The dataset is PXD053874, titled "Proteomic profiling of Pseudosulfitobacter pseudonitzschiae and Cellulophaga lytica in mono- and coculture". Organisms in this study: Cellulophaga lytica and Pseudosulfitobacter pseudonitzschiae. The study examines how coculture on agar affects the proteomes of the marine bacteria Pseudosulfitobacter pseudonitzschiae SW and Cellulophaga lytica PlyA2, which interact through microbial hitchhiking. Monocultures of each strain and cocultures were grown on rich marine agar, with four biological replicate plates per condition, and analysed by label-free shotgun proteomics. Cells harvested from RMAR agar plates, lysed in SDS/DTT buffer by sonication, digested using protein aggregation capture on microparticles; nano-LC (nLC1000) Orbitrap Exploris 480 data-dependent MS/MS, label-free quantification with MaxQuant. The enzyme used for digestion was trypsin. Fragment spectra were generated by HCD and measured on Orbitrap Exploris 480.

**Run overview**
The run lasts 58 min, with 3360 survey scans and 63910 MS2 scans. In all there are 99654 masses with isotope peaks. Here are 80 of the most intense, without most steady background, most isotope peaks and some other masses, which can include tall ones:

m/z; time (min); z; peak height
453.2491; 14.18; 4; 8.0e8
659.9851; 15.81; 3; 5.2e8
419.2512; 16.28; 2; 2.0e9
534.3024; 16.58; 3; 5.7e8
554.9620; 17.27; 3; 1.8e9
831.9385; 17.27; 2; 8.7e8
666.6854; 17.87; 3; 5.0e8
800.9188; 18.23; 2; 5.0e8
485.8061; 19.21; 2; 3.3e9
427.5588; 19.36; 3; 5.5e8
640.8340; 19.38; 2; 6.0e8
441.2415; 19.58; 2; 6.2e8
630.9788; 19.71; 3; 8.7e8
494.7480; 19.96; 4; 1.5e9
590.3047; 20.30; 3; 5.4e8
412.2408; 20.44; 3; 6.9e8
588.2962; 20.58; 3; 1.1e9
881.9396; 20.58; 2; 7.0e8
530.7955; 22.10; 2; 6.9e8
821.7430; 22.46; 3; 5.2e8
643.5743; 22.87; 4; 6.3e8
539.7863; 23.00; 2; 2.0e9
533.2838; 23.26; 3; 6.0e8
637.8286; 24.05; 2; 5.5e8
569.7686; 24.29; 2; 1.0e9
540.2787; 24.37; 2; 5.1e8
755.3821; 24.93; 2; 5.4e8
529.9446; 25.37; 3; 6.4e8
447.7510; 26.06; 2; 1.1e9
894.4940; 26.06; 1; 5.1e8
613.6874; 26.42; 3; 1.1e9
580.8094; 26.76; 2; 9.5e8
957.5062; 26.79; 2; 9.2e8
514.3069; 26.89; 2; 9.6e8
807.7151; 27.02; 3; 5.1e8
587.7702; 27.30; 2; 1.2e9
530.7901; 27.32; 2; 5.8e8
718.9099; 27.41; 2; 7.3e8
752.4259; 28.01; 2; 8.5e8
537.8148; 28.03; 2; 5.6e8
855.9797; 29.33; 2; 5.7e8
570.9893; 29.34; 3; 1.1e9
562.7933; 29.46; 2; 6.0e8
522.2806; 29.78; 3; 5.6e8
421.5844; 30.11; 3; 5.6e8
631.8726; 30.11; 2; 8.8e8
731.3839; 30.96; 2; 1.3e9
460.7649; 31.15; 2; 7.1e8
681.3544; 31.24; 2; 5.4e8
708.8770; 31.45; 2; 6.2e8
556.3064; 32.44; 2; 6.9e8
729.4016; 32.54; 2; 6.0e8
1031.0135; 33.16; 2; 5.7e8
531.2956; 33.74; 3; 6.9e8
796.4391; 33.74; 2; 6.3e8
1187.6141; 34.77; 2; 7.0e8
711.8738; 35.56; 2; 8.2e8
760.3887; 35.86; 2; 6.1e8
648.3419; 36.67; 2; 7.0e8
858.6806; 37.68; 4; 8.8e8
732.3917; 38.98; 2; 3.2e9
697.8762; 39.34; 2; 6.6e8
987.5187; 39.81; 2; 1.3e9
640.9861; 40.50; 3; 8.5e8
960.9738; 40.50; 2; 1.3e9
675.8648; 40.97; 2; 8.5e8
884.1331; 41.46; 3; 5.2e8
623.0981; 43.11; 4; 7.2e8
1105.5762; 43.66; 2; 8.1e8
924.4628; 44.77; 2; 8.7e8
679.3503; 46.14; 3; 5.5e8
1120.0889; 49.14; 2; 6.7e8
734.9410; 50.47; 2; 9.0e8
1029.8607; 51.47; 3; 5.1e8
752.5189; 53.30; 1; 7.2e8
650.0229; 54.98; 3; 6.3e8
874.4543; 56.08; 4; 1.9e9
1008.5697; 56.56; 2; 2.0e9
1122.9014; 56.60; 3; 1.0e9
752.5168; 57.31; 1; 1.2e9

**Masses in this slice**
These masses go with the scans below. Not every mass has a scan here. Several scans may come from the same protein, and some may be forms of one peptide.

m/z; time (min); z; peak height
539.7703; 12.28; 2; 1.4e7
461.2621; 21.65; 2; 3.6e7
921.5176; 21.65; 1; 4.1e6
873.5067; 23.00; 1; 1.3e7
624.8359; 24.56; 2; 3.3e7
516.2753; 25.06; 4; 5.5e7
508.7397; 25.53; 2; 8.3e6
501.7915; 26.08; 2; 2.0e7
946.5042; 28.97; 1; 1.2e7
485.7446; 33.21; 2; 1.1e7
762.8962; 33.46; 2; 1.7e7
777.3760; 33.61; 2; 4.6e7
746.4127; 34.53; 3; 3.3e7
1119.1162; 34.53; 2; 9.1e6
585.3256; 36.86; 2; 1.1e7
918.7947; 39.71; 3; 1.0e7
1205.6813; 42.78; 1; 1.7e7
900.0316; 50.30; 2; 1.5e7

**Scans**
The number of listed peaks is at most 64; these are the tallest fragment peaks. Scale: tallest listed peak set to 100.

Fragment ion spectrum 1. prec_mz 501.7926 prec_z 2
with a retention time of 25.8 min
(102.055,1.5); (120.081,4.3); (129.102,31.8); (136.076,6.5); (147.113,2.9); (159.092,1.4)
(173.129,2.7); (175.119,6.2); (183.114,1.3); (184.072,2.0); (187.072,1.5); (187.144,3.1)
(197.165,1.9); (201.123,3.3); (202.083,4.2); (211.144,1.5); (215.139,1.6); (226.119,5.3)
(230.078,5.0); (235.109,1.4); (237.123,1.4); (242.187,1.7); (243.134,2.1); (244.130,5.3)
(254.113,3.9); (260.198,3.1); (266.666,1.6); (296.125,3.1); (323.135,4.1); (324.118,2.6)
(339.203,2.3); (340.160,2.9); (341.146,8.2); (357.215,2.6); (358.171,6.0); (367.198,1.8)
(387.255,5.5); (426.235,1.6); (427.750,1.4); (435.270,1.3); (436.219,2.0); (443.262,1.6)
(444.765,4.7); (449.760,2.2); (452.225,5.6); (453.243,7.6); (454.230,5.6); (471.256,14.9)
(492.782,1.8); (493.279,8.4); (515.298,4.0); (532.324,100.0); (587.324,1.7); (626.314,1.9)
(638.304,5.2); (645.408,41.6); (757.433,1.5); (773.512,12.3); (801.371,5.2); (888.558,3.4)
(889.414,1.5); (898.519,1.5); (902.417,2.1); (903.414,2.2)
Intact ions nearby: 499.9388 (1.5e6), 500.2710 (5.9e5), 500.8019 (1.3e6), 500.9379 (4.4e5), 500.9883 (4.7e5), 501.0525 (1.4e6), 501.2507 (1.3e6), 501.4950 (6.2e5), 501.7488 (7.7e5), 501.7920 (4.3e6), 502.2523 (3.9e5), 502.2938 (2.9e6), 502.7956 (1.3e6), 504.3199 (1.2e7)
Rank 1: NDKLPLFR (99%)
Protein: Peptidase M14 carboxypeptidase A (Celly_0132, F0RG07)
Assignments:
175.119,y(1)
435.270,y(3)
532.324,y(4)
266.666,y(4)(2+)
645.408,y(5)
387.255,y(6)(2+)
444.765,y(7)(2+)
230.078,b(2)
358.171,b(3)
471.256,b(4)
515.298,y(4)-NH3
340.160,b(3)-H2O
341.146,b(3)-NH3
453.243,b(4)-H2O
454.230,b(4)-NH3
202.083,a(2)
443.262,a(4)
492.782,prec-H2O(2+)
493.279,prec-NH3(2+)
211.144,internal LP
242.187,internal KL
244.130,internal DK
357.215,internal DKL
120.081,immonium F
Likely co-fragmented peptide: VTYWYGGR [z=2] - b(2) 201.123, y(4) 452.225, y(5) 638.304, y(6) 801.371, y(7) 902.417

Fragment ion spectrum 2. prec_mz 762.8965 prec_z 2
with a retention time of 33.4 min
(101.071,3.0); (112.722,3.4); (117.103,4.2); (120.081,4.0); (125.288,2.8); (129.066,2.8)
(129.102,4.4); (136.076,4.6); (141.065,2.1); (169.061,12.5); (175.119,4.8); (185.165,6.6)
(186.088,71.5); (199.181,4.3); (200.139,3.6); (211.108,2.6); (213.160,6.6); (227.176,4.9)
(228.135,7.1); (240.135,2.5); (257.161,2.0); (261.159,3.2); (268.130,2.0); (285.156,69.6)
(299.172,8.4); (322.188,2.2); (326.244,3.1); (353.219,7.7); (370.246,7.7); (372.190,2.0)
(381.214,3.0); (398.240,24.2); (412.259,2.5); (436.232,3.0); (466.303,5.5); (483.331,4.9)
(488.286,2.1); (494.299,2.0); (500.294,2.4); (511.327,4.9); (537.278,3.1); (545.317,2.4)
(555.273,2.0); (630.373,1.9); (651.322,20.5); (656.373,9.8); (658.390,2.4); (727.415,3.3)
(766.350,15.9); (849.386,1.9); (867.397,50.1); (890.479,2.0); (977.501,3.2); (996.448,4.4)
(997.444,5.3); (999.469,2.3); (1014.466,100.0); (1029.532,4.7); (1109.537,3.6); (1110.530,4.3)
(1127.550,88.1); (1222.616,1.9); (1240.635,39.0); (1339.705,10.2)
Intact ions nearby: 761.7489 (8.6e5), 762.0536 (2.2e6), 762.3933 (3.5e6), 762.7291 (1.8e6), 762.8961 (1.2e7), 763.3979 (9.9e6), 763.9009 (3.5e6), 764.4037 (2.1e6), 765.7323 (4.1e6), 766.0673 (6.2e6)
Rank 1: GQVILFTDNTNFR (99%)
Protein: Peptidase M14 carboxypeptidase A (Celly_0132, F0RG07)
Assignments:
175.119,y(1)
322.188,y(2)
436.232,y(3)
537.278,y(4)
651.322,y(5)
766.350,y(6)
867.397,y(7)
1014.466,y(8)
1127.550,y(9)
1240.635,y(10)
1339.705,y(11)
186.088,b(2)
285.156,b(3)
398.240,b(4)
511.327,b(5)
658.390,b(6)
849.386,y(7)-H2O
996.448,y(8)-H2O
997.444,y(8)-NH3
1109.537,y(9)-H2O
1110.530,y(9)-NH3
555.273,y(9)-H2O(2+)
1222.616,y(10)-H2O
169.061,b(2)-NH3
268.130,b(3)-NH3
381.214,b(4)-NH3
494.299,b(5)-NH3
257.161,a(3)
370.246,a(4)
483.331,a(5)
185.165,internal VI-CO
199.181,internal IL-CO
200.139,internal QV-CO
213.160,internal VI
227.176,internal IL
228.135,internal QV
261.159,internal LF
326.244,internal VIL
101.071,immonium Q
120.081,immonium F

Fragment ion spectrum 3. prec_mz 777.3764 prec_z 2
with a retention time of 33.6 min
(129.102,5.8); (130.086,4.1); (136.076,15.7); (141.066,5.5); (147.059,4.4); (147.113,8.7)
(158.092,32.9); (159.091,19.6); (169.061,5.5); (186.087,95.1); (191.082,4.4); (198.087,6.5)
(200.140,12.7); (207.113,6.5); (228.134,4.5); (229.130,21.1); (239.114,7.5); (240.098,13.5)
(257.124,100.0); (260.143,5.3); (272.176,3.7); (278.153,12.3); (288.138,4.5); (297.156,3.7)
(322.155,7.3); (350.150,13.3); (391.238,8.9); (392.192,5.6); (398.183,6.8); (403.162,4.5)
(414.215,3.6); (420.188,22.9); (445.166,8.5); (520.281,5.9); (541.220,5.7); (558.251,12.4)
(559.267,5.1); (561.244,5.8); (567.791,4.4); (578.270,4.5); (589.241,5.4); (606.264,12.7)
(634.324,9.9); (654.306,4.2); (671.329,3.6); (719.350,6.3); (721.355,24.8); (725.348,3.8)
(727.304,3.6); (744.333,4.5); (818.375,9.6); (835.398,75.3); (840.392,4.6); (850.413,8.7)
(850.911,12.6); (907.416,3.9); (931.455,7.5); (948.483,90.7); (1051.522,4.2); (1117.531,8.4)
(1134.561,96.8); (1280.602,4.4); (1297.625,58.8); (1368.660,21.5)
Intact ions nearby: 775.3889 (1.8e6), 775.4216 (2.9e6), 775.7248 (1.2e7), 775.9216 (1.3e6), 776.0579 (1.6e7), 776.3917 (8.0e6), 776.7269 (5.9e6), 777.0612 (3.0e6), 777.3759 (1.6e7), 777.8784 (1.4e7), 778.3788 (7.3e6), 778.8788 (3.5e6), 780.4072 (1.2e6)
Rank 1: NAAYWLNSNEIMK (99%)
Protein: Peptidase M14 carboxypeptidase A (Celly_0132, F0RG07)
Assignments:
147.113,y(1)
278.153,y(2)
391.238,y(3)
520.281,y(4)
634.324,y(5)
721.355,y(6)
835.398,y(7)
948.483,y(8)
1134.561,y(9)
1297.625,y(10)
1368.660,y(11)
186.087,b(2)
257.124,b(3)
420.188,b(4)
606.264,b(5)
719.350,b(6)
129.102,y(1)-H2O
130.086,y(1)-NH3
260.143,y(2)-H2O
818.375,y(7)-NH3
931.455,y(8)-NH3
1117.531,y(9)-NH3
559.267,y(9)-NH3(2+)
1280.602,y(10)-NH3
169.061,b(2)-NH3
239.114,b(3)-H2O
240.098,b(3)-NH3
403.162,b(4)-NH3
589.241,b(5)-NH3
158.092,a(2)
229.130,a(3)
392.192,a(4)
578.270,a(5)
200.140,internal LN-CO
228.134,internal LN
322.155,internal YW-CO
350.150,internal YW
414.215,internal WLN
445.166,internal NSNE
136.076,immonium Y
159.091,immonium W

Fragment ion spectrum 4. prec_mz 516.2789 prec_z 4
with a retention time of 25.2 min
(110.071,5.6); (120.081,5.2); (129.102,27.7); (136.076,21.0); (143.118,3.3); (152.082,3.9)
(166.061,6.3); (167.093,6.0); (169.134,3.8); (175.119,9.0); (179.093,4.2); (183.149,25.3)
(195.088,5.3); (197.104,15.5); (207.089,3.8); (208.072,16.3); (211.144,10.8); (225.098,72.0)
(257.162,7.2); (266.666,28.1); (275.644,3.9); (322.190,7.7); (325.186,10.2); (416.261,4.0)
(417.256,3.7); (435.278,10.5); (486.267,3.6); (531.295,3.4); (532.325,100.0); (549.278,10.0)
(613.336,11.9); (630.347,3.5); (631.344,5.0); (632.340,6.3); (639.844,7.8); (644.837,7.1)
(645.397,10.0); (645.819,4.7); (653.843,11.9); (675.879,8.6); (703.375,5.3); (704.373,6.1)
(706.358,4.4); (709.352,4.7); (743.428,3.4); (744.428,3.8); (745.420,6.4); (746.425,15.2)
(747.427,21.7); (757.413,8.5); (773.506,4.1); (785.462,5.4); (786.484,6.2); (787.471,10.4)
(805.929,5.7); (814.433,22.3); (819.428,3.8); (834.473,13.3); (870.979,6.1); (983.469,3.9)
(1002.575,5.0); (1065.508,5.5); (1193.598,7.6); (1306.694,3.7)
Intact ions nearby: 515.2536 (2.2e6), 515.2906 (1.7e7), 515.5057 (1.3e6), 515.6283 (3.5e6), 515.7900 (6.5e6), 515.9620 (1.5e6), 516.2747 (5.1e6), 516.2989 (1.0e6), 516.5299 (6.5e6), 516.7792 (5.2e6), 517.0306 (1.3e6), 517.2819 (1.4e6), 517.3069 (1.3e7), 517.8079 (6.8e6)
Relative to scan 1, this peptide measures about 1059.52 Da heavier. Shared peaks include that scan's y(1), y(4) and y(4)(2+).
Rank 1: SHPINYGYKNDKLPLFR (99%)
Protein: Peptidase M14 carboxypeptidase A (Celly_0132, F0RG07)
Assignments:
175.119,y(1)
322.190,y(2)
532.325,y(4)
266.666,y(4)(2+)
773.506,y(6)
1002.575,y(8)
675.879,y(11)(2+)
757.413,y(12)(2+)
814.433,y(13)(2+)
870.979,y(14)(2+)
613.336,y(15)(3+)
225.098,b(2)
549.278,b(5)
709.352,b(12)(2+)
805.929,y(13)-NH3(2+)
207.089,b(2)-H2O
197.104,a(2)
183.149,internal PI-CO
211.144,internal PI
325.186,internal PIN
486.267,internal KNDK
110.071,immonium H
120.081,immonium F
136.076,immonium Y

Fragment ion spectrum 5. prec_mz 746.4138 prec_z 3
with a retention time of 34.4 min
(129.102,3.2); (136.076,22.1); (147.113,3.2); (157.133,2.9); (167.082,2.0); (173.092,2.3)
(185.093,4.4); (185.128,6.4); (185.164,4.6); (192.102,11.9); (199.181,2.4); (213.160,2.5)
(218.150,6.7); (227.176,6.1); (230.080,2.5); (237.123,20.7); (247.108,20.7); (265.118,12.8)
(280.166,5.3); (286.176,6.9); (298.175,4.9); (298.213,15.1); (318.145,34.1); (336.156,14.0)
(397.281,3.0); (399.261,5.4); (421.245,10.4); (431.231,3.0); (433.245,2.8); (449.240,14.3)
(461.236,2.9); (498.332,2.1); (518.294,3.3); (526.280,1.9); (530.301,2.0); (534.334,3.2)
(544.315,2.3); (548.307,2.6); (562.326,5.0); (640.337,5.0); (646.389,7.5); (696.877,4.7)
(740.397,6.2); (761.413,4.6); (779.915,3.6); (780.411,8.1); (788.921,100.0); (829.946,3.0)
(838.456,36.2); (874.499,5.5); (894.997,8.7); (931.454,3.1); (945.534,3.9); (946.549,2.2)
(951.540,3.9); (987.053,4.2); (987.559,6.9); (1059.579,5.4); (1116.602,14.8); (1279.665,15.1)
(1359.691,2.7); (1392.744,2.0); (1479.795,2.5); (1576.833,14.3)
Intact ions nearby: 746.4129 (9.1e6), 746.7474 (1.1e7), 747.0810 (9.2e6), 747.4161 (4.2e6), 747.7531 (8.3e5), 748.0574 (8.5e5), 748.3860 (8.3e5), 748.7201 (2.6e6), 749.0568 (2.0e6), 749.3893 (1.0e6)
Rank 1: YTALIVPSIYGNALDKNSVAK (99%)
Protein: Peptidase M14 carboxypeptidase A (Celly_0132, F0RG07)
Assignments:
147.113,y(1)
218.150,y(2)
518.294,y(5)
646.389,y(6)
761.413,y(7)
874.499,y(8)
945.534,y(9)
1059.579,y(10)
1116.602,y(11)
1279.665,y(12)
640.337,y(12)(2+)
1392.744,y(13)
696.877,y(13)(2+)
1479.795,y(14)
740.397,y(14)(2+)
1576.833,y(15)
788.921,y(15)(2+)
838.456,y(16)(2+)
894.997,y(17)(2+)
951.540,y(18)(2+)
987.053,y(19)(2+)
265.118,b(2)
336.156,b(3)
449.240,b(4)
562.326,b(5)
129.102,y(1)-H2O
779.915,y(15)-H2O(2+)
780.411,y(15)-NH3(2+)
829.946,y(16)-NH3(2+)
247.108,b(2)-H2O
318.145,b(3)-H2O
431.231,b(4)-H2O
544.315,b(5)-H2O
237.123,a(2)
421.245,a(4)
157.133,internal AL-CO
167.082,internal PS-H2O
173.092,internal TA
185.093,internal PS
185.128,internal AL
185.164,internal IV-CO
199.181,internal LI-CO
213.160,internal IV
227.176,internal LI
280.166,internal PSI-H2O
286.176,internal TAL
298.175,internal PSI
298.213,internal ALI
397.281,internal ALIV
399.261,internal TALI
136.076,immonium Y
987.559,y(19)(2+) 13C

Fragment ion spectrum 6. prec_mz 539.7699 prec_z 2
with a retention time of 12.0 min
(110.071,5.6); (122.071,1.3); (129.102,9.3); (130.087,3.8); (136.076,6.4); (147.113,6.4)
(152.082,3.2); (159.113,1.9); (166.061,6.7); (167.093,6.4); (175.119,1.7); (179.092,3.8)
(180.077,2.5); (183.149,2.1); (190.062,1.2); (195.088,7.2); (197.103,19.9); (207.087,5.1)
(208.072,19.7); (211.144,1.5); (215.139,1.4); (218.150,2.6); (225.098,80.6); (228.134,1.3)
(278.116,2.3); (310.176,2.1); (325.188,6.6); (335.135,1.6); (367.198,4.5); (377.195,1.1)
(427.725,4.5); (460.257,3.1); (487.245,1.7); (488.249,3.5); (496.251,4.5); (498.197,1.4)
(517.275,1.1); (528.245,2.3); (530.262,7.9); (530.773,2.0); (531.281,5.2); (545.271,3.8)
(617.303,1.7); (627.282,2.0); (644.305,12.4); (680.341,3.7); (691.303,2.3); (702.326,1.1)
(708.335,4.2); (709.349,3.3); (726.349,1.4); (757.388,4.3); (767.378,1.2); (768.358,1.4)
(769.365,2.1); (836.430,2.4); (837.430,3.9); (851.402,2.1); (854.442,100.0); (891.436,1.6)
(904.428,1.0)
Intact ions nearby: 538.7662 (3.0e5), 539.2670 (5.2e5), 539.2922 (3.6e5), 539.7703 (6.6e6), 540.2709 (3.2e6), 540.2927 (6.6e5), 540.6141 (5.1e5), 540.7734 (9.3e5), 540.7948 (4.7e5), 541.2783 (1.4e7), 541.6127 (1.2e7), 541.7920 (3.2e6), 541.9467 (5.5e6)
Rank 1: SHPINYGYK (99%)
Protein: Peptidase M14 carboxypeptidase A (Celly_0132, F0RG07)
Assignments:
147.113,y(1)
310.176,y(2)
367.198,y(3)
530.262,y(4)
644.305,y(5)
757.388,y(6)
854.442,y(7)
427.725,y(7)(2+)
496.251,y(8)(2+)
225.098,b(2)
769.365,b(7)
129.102,y(1)-H2O
130.087,y(1)-NH3
627.282,y(5)-NH3
207.087,b(2)-H2O
197.103,a(2)
183.149,internal PI-CO
211.144,internal PI
228.134,internal IN
278.116,internal NY
325.188,internal PIN
335.135,internal NYG
488.249,internal PINY
498.197,internal NYGY
545.271,internal PINYG
708.335,internal PINYGY
110.071,immonium H
136.076,immonium Y

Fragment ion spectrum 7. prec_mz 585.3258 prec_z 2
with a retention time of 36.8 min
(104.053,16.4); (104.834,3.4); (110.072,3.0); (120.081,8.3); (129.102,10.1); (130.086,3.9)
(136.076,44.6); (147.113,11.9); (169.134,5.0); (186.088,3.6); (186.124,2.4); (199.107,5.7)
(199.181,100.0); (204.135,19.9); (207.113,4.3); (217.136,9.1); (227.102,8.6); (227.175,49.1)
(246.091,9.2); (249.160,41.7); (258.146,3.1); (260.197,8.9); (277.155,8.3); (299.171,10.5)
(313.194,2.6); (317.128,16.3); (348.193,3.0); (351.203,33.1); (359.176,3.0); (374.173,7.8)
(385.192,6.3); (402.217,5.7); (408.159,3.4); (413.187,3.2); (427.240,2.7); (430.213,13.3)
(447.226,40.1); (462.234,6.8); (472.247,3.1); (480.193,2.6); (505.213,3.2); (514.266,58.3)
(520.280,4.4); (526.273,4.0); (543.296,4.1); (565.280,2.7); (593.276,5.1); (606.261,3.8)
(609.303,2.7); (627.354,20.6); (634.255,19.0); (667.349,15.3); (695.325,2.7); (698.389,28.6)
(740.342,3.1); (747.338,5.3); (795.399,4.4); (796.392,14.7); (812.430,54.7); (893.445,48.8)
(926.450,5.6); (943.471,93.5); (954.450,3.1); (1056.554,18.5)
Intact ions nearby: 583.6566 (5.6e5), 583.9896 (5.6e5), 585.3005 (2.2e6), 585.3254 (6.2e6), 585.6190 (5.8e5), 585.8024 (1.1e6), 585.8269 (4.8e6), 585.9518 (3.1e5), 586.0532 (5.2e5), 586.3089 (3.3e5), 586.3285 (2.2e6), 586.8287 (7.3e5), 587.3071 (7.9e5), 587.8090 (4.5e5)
Rank 1: LLMNAIYFGK (99%)
Protein: Peptidase M14 carboxypeptidase A (Celly_0132, F0RG07)
Assignments:
147.113,y(1)
204.135,y(2)
351.203,y(3)
514.266,y(4)
627.354,y(5)
698.389,y(6)
812.430,y(7)
943.471,y(8)
1056.554,y(9)
227.175,b(2)
543.296,b(5)
129.102,y(1)-H2O
130.086,y(1)-NH3
186.124,y(2)-H2O
795.399,y(7)-NH3
926.450,y(8)-NH3
526.273,b(5)-NH3
199.181,a(2)
186.088,internal NA
246.091,internal MN
299.171,internal NAI
317.128,internal MNA
348.193,internal AIY
359.176,internal LMN
430.213,internal LMNA
462.234,internal NAIY
104.053,immonium M
120.081,immonium F
136.076,immonium Y
Likely co-fragmented peptide: YLPEFMEIK [z=2] - y(2) 260.197, b(2) 277.155, y(4) 520.280, y(5) 667.349, y(6) 796.392, y(7) 893.445

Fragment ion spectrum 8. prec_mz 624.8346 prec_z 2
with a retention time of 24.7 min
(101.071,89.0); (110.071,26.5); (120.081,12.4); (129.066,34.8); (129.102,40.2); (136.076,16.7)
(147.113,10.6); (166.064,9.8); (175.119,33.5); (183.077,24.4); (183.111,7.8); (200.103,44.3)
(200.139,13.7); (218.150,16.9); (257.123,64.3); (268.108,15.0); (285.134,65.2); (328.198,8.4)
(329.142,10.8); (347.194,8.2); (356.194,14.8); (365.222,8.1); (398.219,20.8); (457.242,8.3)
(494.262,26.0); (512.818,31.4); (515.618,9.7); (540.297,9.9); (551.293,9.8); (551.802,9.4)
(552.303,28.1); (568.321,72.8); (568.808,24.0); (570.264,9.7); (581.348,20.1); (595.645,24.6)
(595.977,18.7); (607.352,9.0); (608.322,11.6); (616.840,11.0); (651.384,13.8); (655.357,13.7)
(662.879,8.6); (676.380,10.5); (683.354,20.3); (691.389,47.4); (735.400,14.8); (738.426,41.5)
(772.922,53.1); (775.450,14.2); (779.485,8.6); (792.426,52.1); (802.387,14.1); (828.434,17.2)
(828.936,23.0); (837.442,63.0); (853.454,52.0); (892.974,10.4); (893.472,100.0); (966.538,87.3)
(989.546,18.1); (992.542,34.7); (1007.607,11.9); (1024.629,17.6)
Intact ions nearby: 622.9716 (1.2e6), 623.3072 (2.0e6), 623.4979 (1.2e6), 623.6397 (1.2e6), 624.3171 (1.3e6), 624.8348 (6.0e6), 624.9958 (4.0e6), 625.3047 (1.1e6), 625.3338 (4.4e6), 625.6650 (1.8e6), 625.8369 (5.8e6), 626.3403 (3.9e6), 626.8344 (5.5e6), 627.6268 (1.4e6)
Rank 1: GAQVTGGAIFEAK (99%)
Protein: Peptidase M14 carboxypeptidase A (Celly_0132, F0RG07)
Assignments:
147.113,y(1)
218.150,y(2)
347.194,y(3)
494.262,y(4)
735.400,y(7)
792.426,y(8)
893.472,y(9)
992.542,y(10)
129.066,b(2)
257.123,b(3)
356.194,b(4)
457.242,b(5)
129.102,y(1)-H2O
200.139,y(2)-H2O
551.802,y(11)-H2O(2+)
101.071,a(2)
328.198,a(4)
120.081,immonium F

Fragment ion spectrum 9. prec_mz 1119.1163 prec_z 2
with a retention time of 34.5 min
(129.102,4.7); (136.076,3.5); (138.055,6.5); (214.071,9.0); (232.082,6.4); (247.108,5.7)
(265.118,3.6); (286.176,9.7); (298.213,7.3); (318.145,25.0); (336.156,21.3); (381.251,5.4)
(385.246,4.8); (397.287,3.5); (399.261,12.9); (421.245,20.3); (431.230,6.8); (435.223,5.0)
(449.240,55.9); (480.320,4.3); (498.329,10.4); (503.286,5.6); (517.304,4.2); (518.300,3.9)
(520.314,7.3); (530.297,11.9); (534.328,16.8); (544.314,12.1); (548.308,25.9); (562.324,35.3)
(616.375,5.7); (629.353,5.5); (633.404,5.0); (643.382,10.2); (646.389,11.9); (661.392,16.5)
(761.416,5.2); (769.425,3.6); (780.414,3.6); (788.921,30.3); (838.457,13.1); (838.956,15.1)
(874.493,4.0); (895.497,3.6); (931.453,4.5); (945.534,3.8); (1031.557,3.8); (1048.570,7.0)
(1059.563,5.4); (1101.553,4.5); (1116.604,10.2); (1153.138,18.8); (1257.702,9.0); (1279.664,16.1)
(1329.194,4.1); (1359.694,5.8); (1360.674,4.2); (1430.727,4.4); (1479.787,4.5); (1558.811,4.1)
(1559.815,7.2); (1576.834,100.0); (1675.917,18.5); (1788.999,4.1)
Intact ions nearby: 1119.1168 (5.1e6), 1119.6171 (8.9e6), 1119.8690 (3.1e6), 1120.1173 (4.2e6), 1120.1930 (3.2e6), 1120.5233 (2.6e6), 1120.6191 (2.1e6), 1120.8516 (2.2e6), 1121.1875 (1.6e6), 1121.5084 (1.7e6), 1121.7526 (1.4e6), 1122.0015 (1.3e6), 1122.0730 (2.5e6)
The same neutral mass as scan 5, in a different charge state and at about the same time. The peaks in common include that scan's y(8), y(9), y(11), y(12), y(14), y(15), y(15)(2+) and y(16)(2+).
Rank 1: YTALIVPSIYGNALDKNSVAK (99%)
Protein: Peptidase M14 carboxypeptidase A (Celly_0132, F0RG07)
Assignments:
518.300,y(5)
646.389,y(6)
761.416,y(7)
874.493,y(8)
945.534,y(9)
530.297,y(10)(2+)
1116.604,y(11)
1279.664,y(12)
1479.787,y(14)
1576.834,y(15)
788.921,y(15)(2+)
1675.917,y(16)
838.457,y(16)(2+)
1788.999,y(17)
265.118,b(2)
336.156,b(3)
449.240,b(4)
562.324,b(5)
661.392,b(6)
129.102,y(1)-H2O
1558.811,y(15)-H2O
1559.815,y(15)-NH3
780.414,y(15)-NH3(2+)
247.108,b(2)-H2O
318.145,b(3)-H2O
431.230,b(4)-H2O
544.314,b(5)-H2O
643.382,b(6)-H2O
421.245,a(4)
534.328,a(5)
286.176,internal TAL
298.213,internal ALI
399.261,internal TALI
136.076,immonium Y
838.956,y(16)(2+) 13C

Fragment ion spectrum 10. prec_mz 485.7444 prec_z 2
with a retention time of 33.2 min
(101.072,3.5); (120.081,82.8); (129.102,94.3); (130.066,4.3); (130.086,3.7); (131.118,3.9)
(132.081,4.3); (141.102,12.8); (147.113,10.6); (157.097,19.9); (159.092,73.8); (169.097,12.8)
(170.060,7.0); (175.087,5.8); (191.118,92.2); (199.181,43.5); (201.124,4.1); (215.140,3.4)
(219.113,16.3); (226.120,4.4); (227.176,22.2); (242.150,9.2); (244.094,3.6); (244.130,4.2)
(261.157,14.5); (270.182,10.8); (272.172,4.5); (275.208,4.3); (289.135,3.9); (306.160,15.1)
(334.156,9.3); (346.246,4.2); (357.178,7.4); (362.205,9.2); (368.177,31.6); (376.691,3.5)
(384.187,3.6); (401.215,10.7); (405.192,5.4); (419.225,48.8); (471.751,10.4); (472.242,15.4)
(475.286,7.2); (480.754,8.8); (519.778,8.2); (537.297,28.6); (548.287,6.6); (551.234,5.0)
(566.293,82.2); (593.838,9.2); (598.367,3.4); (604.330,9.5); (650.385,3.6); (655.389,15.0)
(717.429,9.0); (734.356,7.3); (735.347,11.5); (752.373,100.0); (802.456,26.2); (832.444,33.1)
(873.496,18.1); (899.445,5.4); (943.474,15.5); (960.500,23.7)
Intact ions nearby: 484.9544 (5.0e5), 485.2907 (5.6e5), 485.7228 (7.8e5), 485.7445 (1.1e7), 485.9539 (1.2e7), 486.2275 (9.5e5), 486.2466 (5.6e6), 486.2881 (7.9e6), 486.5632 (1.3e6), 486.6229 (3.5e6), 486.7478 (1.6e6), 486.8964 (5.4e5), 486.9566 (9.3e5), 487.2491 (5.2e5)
Rank 1: AFWFGTNK (99%)
Protein: Peptidase M14 carboxypeptidase A (Celly_0132, F0RG07)
Assignments:
147.113,y(1)
261.157,y(2)
362.205,y(3)
419.225,y(4)
566.293,y(5)
752.373,y(6)
376.691,y(6)(2+)
899.445,y(7)
219.113,b(2)
405.192,b(3)
129.102,y(1)-H2O
130.086,y(1)-NH3
244.130,y(2)-NH3
401.215,y(4)-H2O
548.287,y(5)-H2O
734.356,y(6)-H2O
735.347,y(6)-NH3
368.177,y(6)-NH3(2+)
191.118,a(2)
306.160,internal FW-CO
334.156,internal FW
120.081,immonium F
159.092,immonium W
Likely co-fragmented peptide: GVLILQDLEEAKK [z=3] - b(2) 157.097, b(3) 270.182, y(2) 275.208, y(3) 346.246, y(4) 475.286, y(5) 604.330, y(7) 832.444, y(8) 960.500

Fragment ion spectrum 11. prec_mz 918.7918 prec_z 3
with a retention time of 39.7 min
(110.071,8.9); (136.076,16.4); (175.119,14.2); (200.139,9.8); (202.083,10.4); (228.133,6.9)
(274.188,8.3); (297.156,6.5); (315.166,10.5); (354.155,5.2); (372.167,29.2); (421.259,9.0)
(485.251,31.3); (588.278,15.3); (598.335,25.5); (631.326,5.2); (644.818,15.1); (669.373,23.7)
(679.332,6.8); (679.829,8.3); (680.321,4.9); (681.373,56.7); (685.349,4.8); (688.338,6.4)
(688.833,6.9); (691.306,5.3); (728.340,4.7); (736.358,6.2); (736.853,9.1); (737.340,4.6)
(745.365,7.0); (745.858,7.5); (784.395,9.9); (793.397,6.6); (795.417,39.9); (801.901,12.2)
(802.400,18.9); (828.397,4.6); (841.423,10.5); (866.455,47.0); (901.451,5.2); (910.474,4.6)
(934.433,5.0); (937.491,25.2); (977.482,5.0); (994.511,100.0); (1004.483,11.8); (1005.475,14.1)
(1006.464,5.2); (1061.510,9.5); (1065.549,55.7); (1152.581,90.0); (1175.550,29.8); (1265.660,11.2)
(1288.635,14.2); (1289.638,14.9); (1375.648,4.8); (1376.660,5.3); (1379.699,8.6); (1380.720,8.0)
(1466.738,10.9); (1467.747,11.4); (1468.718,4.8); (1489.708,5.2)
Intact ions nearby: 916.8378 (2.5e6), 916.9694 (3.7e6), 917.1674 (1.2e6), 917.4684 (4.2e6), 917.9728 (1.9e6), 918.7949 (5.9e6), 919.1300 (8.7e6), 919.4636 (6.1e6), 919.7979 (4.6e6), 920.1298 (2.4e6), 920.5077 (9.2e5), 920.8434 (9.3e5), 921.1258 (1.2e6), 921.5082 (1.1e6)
Rank 1: not identified

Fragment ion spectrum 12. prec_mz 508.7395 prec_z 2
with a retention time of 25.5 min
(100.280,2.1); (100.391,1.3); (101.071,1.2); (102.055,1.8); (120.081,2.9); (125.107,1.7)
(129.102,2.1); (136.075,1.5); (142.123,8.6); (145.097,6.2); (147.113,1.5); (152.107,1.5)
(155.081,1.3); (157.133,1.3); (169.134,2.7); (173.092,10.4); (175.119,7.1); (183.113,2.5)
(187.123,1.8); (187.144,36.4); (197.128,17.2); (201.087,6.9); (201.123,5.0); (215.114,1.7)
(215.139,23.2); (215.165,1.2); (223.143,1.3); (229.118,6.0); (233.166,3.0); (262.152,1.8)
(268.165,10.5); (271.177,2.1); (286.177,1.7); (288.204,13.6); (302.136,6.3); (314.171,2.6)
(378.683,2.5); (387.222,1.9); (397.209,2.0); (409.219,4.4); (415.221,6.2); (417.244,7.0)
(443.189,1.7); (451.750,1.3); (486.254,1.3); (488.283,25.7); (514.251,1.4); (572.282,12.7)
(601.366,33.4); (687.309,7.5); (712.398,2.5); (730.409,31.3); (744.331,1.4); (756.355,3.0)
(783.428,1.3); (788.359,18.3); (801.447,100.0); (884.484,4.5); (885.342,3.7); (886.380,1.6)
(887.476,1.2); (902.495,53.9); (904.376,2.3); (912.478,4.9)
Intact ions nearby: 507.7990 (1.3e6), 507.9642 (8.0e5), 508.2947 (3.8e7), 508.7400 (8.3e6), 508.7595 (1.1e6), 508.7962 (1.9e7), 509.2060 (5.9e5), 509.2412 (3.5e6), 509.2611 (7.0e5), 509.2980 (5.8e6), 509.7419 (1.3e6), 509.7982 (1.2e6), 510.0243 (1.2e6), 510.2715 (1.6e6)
Rank 1: LDTDYFSR (90%)
Protein: Peptidase M14 carboxypeptidase A (Celly_0132, F0RG07)
Assignments:
175.119,y(1)
262.152,y(2)
409.219,y(3)
572.282,y(4)
687.309,y(5)
788.359,y(6)
229.118,b(2)
443.189,y(7)-H2O(2+)
201.123,a(2)
120.081,immonium F
136.075,immonium Y
Likely co-fragmented peptide: ITAELAEIR [z=2] - b(2) 215.139, b(3) 286.177, y(2) 288.204, b(4) 415.221, y(3) 417.244, y(4) 488.283, y(5) 601.366, y(6) 730.409, y(7) 801.447, y(8) 902.495

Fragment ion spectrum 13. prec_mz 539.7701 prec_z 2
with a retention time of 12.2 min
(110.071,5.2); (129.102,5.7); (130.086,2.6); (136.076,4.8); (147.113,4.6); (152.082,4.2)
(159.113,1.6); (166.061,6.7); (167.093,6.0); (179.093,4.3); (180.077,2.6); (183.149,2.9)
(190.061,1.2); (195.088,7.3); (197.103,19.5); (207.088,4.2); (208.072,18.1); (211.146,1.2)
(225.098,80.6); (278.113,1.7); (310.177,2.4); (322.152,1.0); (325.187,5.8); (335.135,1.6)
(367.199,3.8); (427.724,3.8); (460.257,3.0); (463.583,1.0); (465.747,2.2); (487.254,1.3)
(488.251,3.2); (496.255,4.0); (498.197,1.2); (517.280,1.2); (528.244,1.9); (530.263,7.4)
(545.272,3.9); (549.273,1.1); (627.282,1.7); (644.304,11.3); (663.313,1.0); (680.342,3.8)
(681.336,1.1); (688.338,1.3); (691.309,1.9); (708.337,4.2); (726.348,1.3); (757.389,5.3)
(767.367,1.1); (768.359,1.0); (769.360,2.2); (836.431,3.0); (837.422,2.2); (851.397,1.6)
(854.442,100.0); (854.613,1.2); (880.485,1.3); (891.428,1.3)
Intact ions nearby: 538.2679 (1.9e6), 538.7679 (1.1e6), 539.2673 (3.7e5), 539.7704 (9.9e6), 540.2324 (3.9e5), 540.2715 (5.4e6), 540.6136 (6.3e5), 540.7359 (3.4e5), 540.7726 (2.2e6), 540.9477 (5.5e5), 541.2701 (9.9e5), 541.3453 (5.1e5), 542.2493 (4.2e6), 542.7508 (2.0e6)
Same precursor as scan 6 and at about the same time. Recurring here: that scan's y(2), y(3), y(4), y(5), y(6), y(7), y(7)(2+) and y(8)(2+).
Rank 1: SHPINYGYK (99%)
Protein: Peptidase M14 carboxypeptidase A (Celly_0132, F0RG07)
Assignments:
147.113,y(1)
310.177,y(2)
367.199,y(3)
530.263,y(4)
644.304,y(5)
757.389,y(6)
854.442,y(7)
427.724,y(7)(2+)
496.255,y(8)(2+)
225.098,b(2)
322.152,b(3)
549.273,b(5)
769.360,b(7)
129.102,y(1)-H2O
130.086,y(1)-NH3
627.282,y(5)-NH3
837.422,y(7)-NH3
207.088,b(2)-H2O
197.103,a(2)
183.149,internal PI-CO
211.146,internal PI
278.113,internal NY
325.187,internal PIN
335.135,internal NYG
488.251,internal PINY
498.197,internal NYGY
545.272,internal PINYG
708.337,internal PINYGY
110.071,immonium H
136.076,immonium Y

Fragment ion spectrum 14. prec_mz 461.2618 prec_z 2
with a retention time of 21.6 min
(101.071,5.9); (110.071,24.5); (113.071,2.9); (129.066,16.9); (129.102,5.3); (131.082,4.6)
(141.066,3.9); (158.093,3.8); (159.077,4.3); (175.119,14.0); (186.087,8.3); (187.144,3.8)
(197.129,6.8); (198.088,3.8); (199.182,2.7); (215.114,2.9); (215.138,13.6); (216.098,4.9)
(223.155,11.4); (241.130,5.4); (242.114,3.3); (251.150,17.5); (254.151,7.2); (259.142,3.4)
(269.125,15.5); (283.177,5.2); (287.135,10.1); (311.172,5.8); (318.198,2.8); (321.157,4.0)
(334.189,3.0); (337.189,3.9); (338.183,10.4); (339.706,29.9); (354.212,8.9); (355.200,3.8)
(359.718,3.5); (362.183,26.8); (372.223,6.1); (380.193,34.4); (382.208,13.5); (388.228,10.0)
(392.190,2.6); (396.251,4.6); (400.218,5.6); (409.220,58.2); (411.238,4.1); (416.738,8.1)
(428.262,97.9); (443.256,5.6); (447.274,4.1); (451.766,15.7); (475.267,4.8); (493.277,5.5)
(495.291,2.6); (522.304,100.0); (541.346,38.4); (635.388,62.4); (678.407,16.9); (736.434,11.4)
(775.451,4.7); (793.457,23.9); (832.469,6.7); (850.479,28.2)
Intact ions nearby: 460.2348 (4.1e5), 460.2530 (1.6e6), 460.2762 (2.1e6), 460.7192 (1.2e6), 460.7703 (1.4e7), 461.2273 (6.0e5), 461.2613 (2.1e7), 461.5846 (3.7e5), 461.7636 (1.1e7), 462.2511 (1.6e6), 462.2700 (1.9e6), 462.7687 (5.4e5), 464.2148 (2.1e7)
Rank 1: AGGTLIAYR (99%)
Protein: Peptidase M14 carboxypeptidase A (Celly_0132, F0RG07)
Assignments:
175.119,y(1)
338.183,y(2)
409.220,y(3)
522.304,y(4)
635.388,y(5)
318.198,y(5)(2+)
736.434,y(6)
793.457,y(7)
850.479,y(8)
129.066,b(2)
186.087,b(3)
287.135,b(4)
400.218,b(5)
321.157,y(2)-NH3
392.190,y(3)-NH3
359.718,y(6)-H2O(2+)
775.451,y(7)-H2O
388.228,y(7)-H2O(2+)
832.469,y(8)-H2O
416.738,y(8)-H2O(2+)
269.125,b(4)-H2O
382.208,b(5)-H2O
495.291,b(6)-H2O
101.071,a(2)
158.093,a(3)
259.142,a(4)
372.223,a(5)
131.082,internal GT-CO
141.066,internal GT-H2O
159.077,internal GT
187.144,internal TL-CO
197.129,internal TL-H2O
198.088,internal GGT-H2O
215.138,internal TL
216.098,internal GGT
Likely co-fragmented peptide: ELHLPVGR [z=2] - b(3) 380.193, y(4) 428.262, b(4) 493.277, y(5) 541.346, y(6) 678.407

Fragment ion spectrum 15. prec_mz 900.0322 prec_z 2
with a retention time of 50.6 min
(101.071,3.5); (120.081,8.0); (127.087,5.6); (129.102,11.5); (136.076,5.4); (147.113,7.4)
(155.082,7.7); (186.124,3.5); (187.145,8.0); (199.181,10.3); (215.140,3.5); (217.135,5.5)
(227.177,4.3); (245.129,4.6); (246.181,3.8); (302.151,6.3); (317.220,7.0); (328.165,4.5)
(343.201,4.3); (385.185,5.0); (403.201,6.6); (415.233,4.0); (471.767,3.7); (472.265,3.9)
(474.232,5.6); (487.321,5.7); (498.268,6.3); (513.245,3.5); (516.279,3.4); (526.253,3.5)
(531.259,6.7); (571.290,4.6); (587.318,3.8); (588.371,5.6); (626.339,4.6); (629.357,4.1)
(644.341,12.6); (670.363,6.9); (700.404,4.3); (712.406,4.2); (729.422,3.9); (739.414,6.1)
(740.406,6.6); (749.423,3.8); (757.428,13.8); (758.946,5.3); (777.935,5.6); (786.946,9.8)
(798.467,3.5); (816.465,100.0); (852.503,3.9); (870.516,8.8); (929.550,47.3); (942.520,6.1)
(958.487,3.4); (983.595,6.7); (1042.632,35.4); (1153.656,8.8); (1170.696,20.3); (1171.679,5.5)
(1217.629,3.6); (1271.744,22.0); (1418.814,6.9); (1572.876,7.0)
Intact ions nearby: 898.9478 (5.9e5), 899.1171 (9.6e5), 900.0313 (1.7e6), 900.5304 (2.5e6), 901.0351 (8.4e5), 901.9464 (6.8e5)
Rank 1: LIGPFTQLLPMTGIAVK (99%)
Protein: Imidazolonepropionase (Celly_0854, F0RCZ9)
Assignments:
147.113,y(1)
246.181,y(2)
317.220,y(3)
487.321,y(5)
588.371,y(6)
816.465,y(8)
929.550,y(9)
1042.632,y(10)
1170.696,y(11)
1271.744,y(12)
1418.814,y(13)
1572.876,y(15)
786.946,y(15)(2+)
227.177,b(2)
629.357,b(6)
757.428,b(7)
870.516,b(8)
983.595,b(9)
129.102,y(1)-H2O
798.467,y(8)-H2O
1153.656,y(11)-NH3
749.423,y(14)-H2O(2+)
777.935,y(15)-H2O(2+)
739.414,b(7)-H2O
740.406,b(7)-NH3
852.503,b(8)-H2O
199.181,a(2)
127.087,internal GP-CO
155.082,internal GP
217.135,internal PF-CO
245.129,internal PF
302.151,internal GPF
343.201,internal TQL
403.201,internal GPFT
415.233,internal IGPF
474.232,internal PFTQ
571.290,internal PMTGIA
587.318,internal PFTQL
700.404,internal PFTQLL
101.071,immonium Q
120.081,immonium F

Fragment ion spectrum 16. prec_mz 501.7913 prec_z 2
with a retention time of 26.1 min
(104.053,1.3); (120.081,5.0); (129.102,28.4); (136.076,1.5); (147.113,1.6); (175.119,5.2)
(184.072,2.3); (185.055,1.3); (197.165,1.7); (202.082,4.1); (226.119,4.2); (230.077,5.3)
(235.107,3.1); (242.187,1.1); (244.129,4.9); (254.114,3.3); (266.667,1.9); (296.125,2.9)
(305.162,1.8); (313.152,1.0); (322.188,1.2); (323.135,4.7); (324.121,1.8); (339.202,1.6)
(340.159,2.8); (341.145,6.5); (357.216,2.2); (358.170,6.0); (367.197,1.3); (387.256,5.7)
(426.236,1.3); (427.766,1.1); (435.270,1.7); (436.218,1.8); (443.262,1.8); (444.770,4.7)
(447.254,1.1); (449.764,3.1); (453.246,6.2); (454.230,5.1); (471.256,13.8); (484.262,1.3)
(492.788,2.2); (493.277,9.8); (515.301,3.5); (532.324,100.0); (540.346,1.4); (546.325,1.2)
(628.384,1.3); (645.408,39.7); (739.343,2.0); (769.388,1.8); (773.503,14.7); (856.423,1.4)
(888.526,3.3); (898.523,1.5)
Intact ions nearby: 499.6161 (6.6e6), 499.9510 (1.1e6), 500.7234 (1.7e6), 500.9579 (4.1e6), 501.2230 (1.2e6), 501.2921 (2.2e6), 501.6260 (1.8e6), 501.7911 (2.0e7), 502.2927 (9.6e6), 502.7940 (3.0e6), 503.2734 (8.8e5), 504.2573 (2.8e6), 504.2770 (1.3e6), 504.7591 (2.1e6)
Same precursor as scan 1 and at about the same time. Shared peaks include scan 1's b(4), y(1), y(3), y(4), y(4)(2+), y(5), y(6)(2+) and y(7)(2+).
Rank 1: NDKLPLFR (99%)
Protein: Peptidase M14 carboxypeptidase A (Celly_0132, F0RG07)
Assignments:
175.119,y(1)
322.188,y(2)
435.270,y(3)
532.324,y(4)
266.667,y(4)(2+)
645.408,y(5)
773.503,y(6)
387.256,y(6)(2+)
888.526,y(7)
444.770,y(7)(2+)
230.077,b(2)
358.170,b(3)
471.256,b(4)
305.162,y(2)-NH3
515.301,y(4)-NH3
628.384,y(5)-NH3
340.159,b(3)-H2O
341.145,b(3)-NH3
453.246,b(4)-H2O
454.230,b(4)-NH3
202.082,a(2)
443.262,a(4)
492.788,prec-H2O(2+)
493.277,prec-NH3(2+)
242.187,internal KL
244.129,internal DK
357.216,internal DKL
120.081,immonium F

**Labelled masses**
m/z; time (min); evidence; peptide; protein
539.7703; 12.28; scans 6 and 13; SHPINYGYK; Peptidase M14 carboxypeptidase A (F0RG07)
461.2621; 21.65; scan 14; AGGTLIAYR; Peptidase M14 carboxypeptidase A (F0RG07)
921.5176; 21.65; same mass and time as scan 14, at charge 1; AGGTLIAYR; Peptidase M14 carboxypeptidase A (F0RG07)
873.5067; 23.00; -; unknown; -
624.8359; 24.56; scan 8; GAQVTGGAIFEAK; Peptidase M14 carboxypeptidase A (F0RG07)
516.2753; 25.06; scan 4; SHPINYGYKNDKLPLFR; Peptidase M14 carboxypeptidase A (F0RG07)
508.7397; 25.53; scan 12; LDTDYFSR; Peptidase M14 carboxypeptidase A (F0RG07)
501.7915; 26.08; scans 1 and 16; NDKLPLFR; Peptidase M14 carboxypeptidase A (F0RG07)
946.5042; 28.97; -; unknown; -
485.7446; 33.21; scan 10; AFWFGTNK; Peptidase M14 carboxypeptidase A (F0RG07)
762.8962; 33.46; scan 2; GQVILFTDNTNFR; Peptidase M14 carboxypeptidase A (F0RG07)
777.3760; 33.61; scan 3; NAAYWLNSNEIMK; Peptidase M14 carboxypeptidase A (F0RG07)
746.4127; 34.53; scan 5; YTALIVPSIYGNALDKNSVAK; Peptidase M14 carboxypeptidase A (F0RG07)
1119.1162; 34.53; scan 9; YTALIVPSIYGNALDKNSVAK; Peptidase M14 carboxypeptidase A (F0RG07)
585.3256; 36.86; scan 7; LLMNAIYFGK; Peptidase M14 carboxypeptidase A (F0RG07)
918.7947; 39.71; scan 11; unknown; -
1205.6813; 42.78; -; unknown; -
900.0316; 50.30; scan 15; LIGPFTQLLPMTGIAVK; Imidazolonepropionase (F0RCZ9)

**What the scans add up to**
- Scans 1, 2, 3, 4, 5, 6, 7, 8, 9, 10, 12, 13, 14 and 16: 11 peptides of Peptidase M14 carboxypeptidase A (Celly_0132, F0RG07). These scans cover residues 638-645, 651-671, 678-699, 723-735, 739-755 and 806-836 of its 838 residues.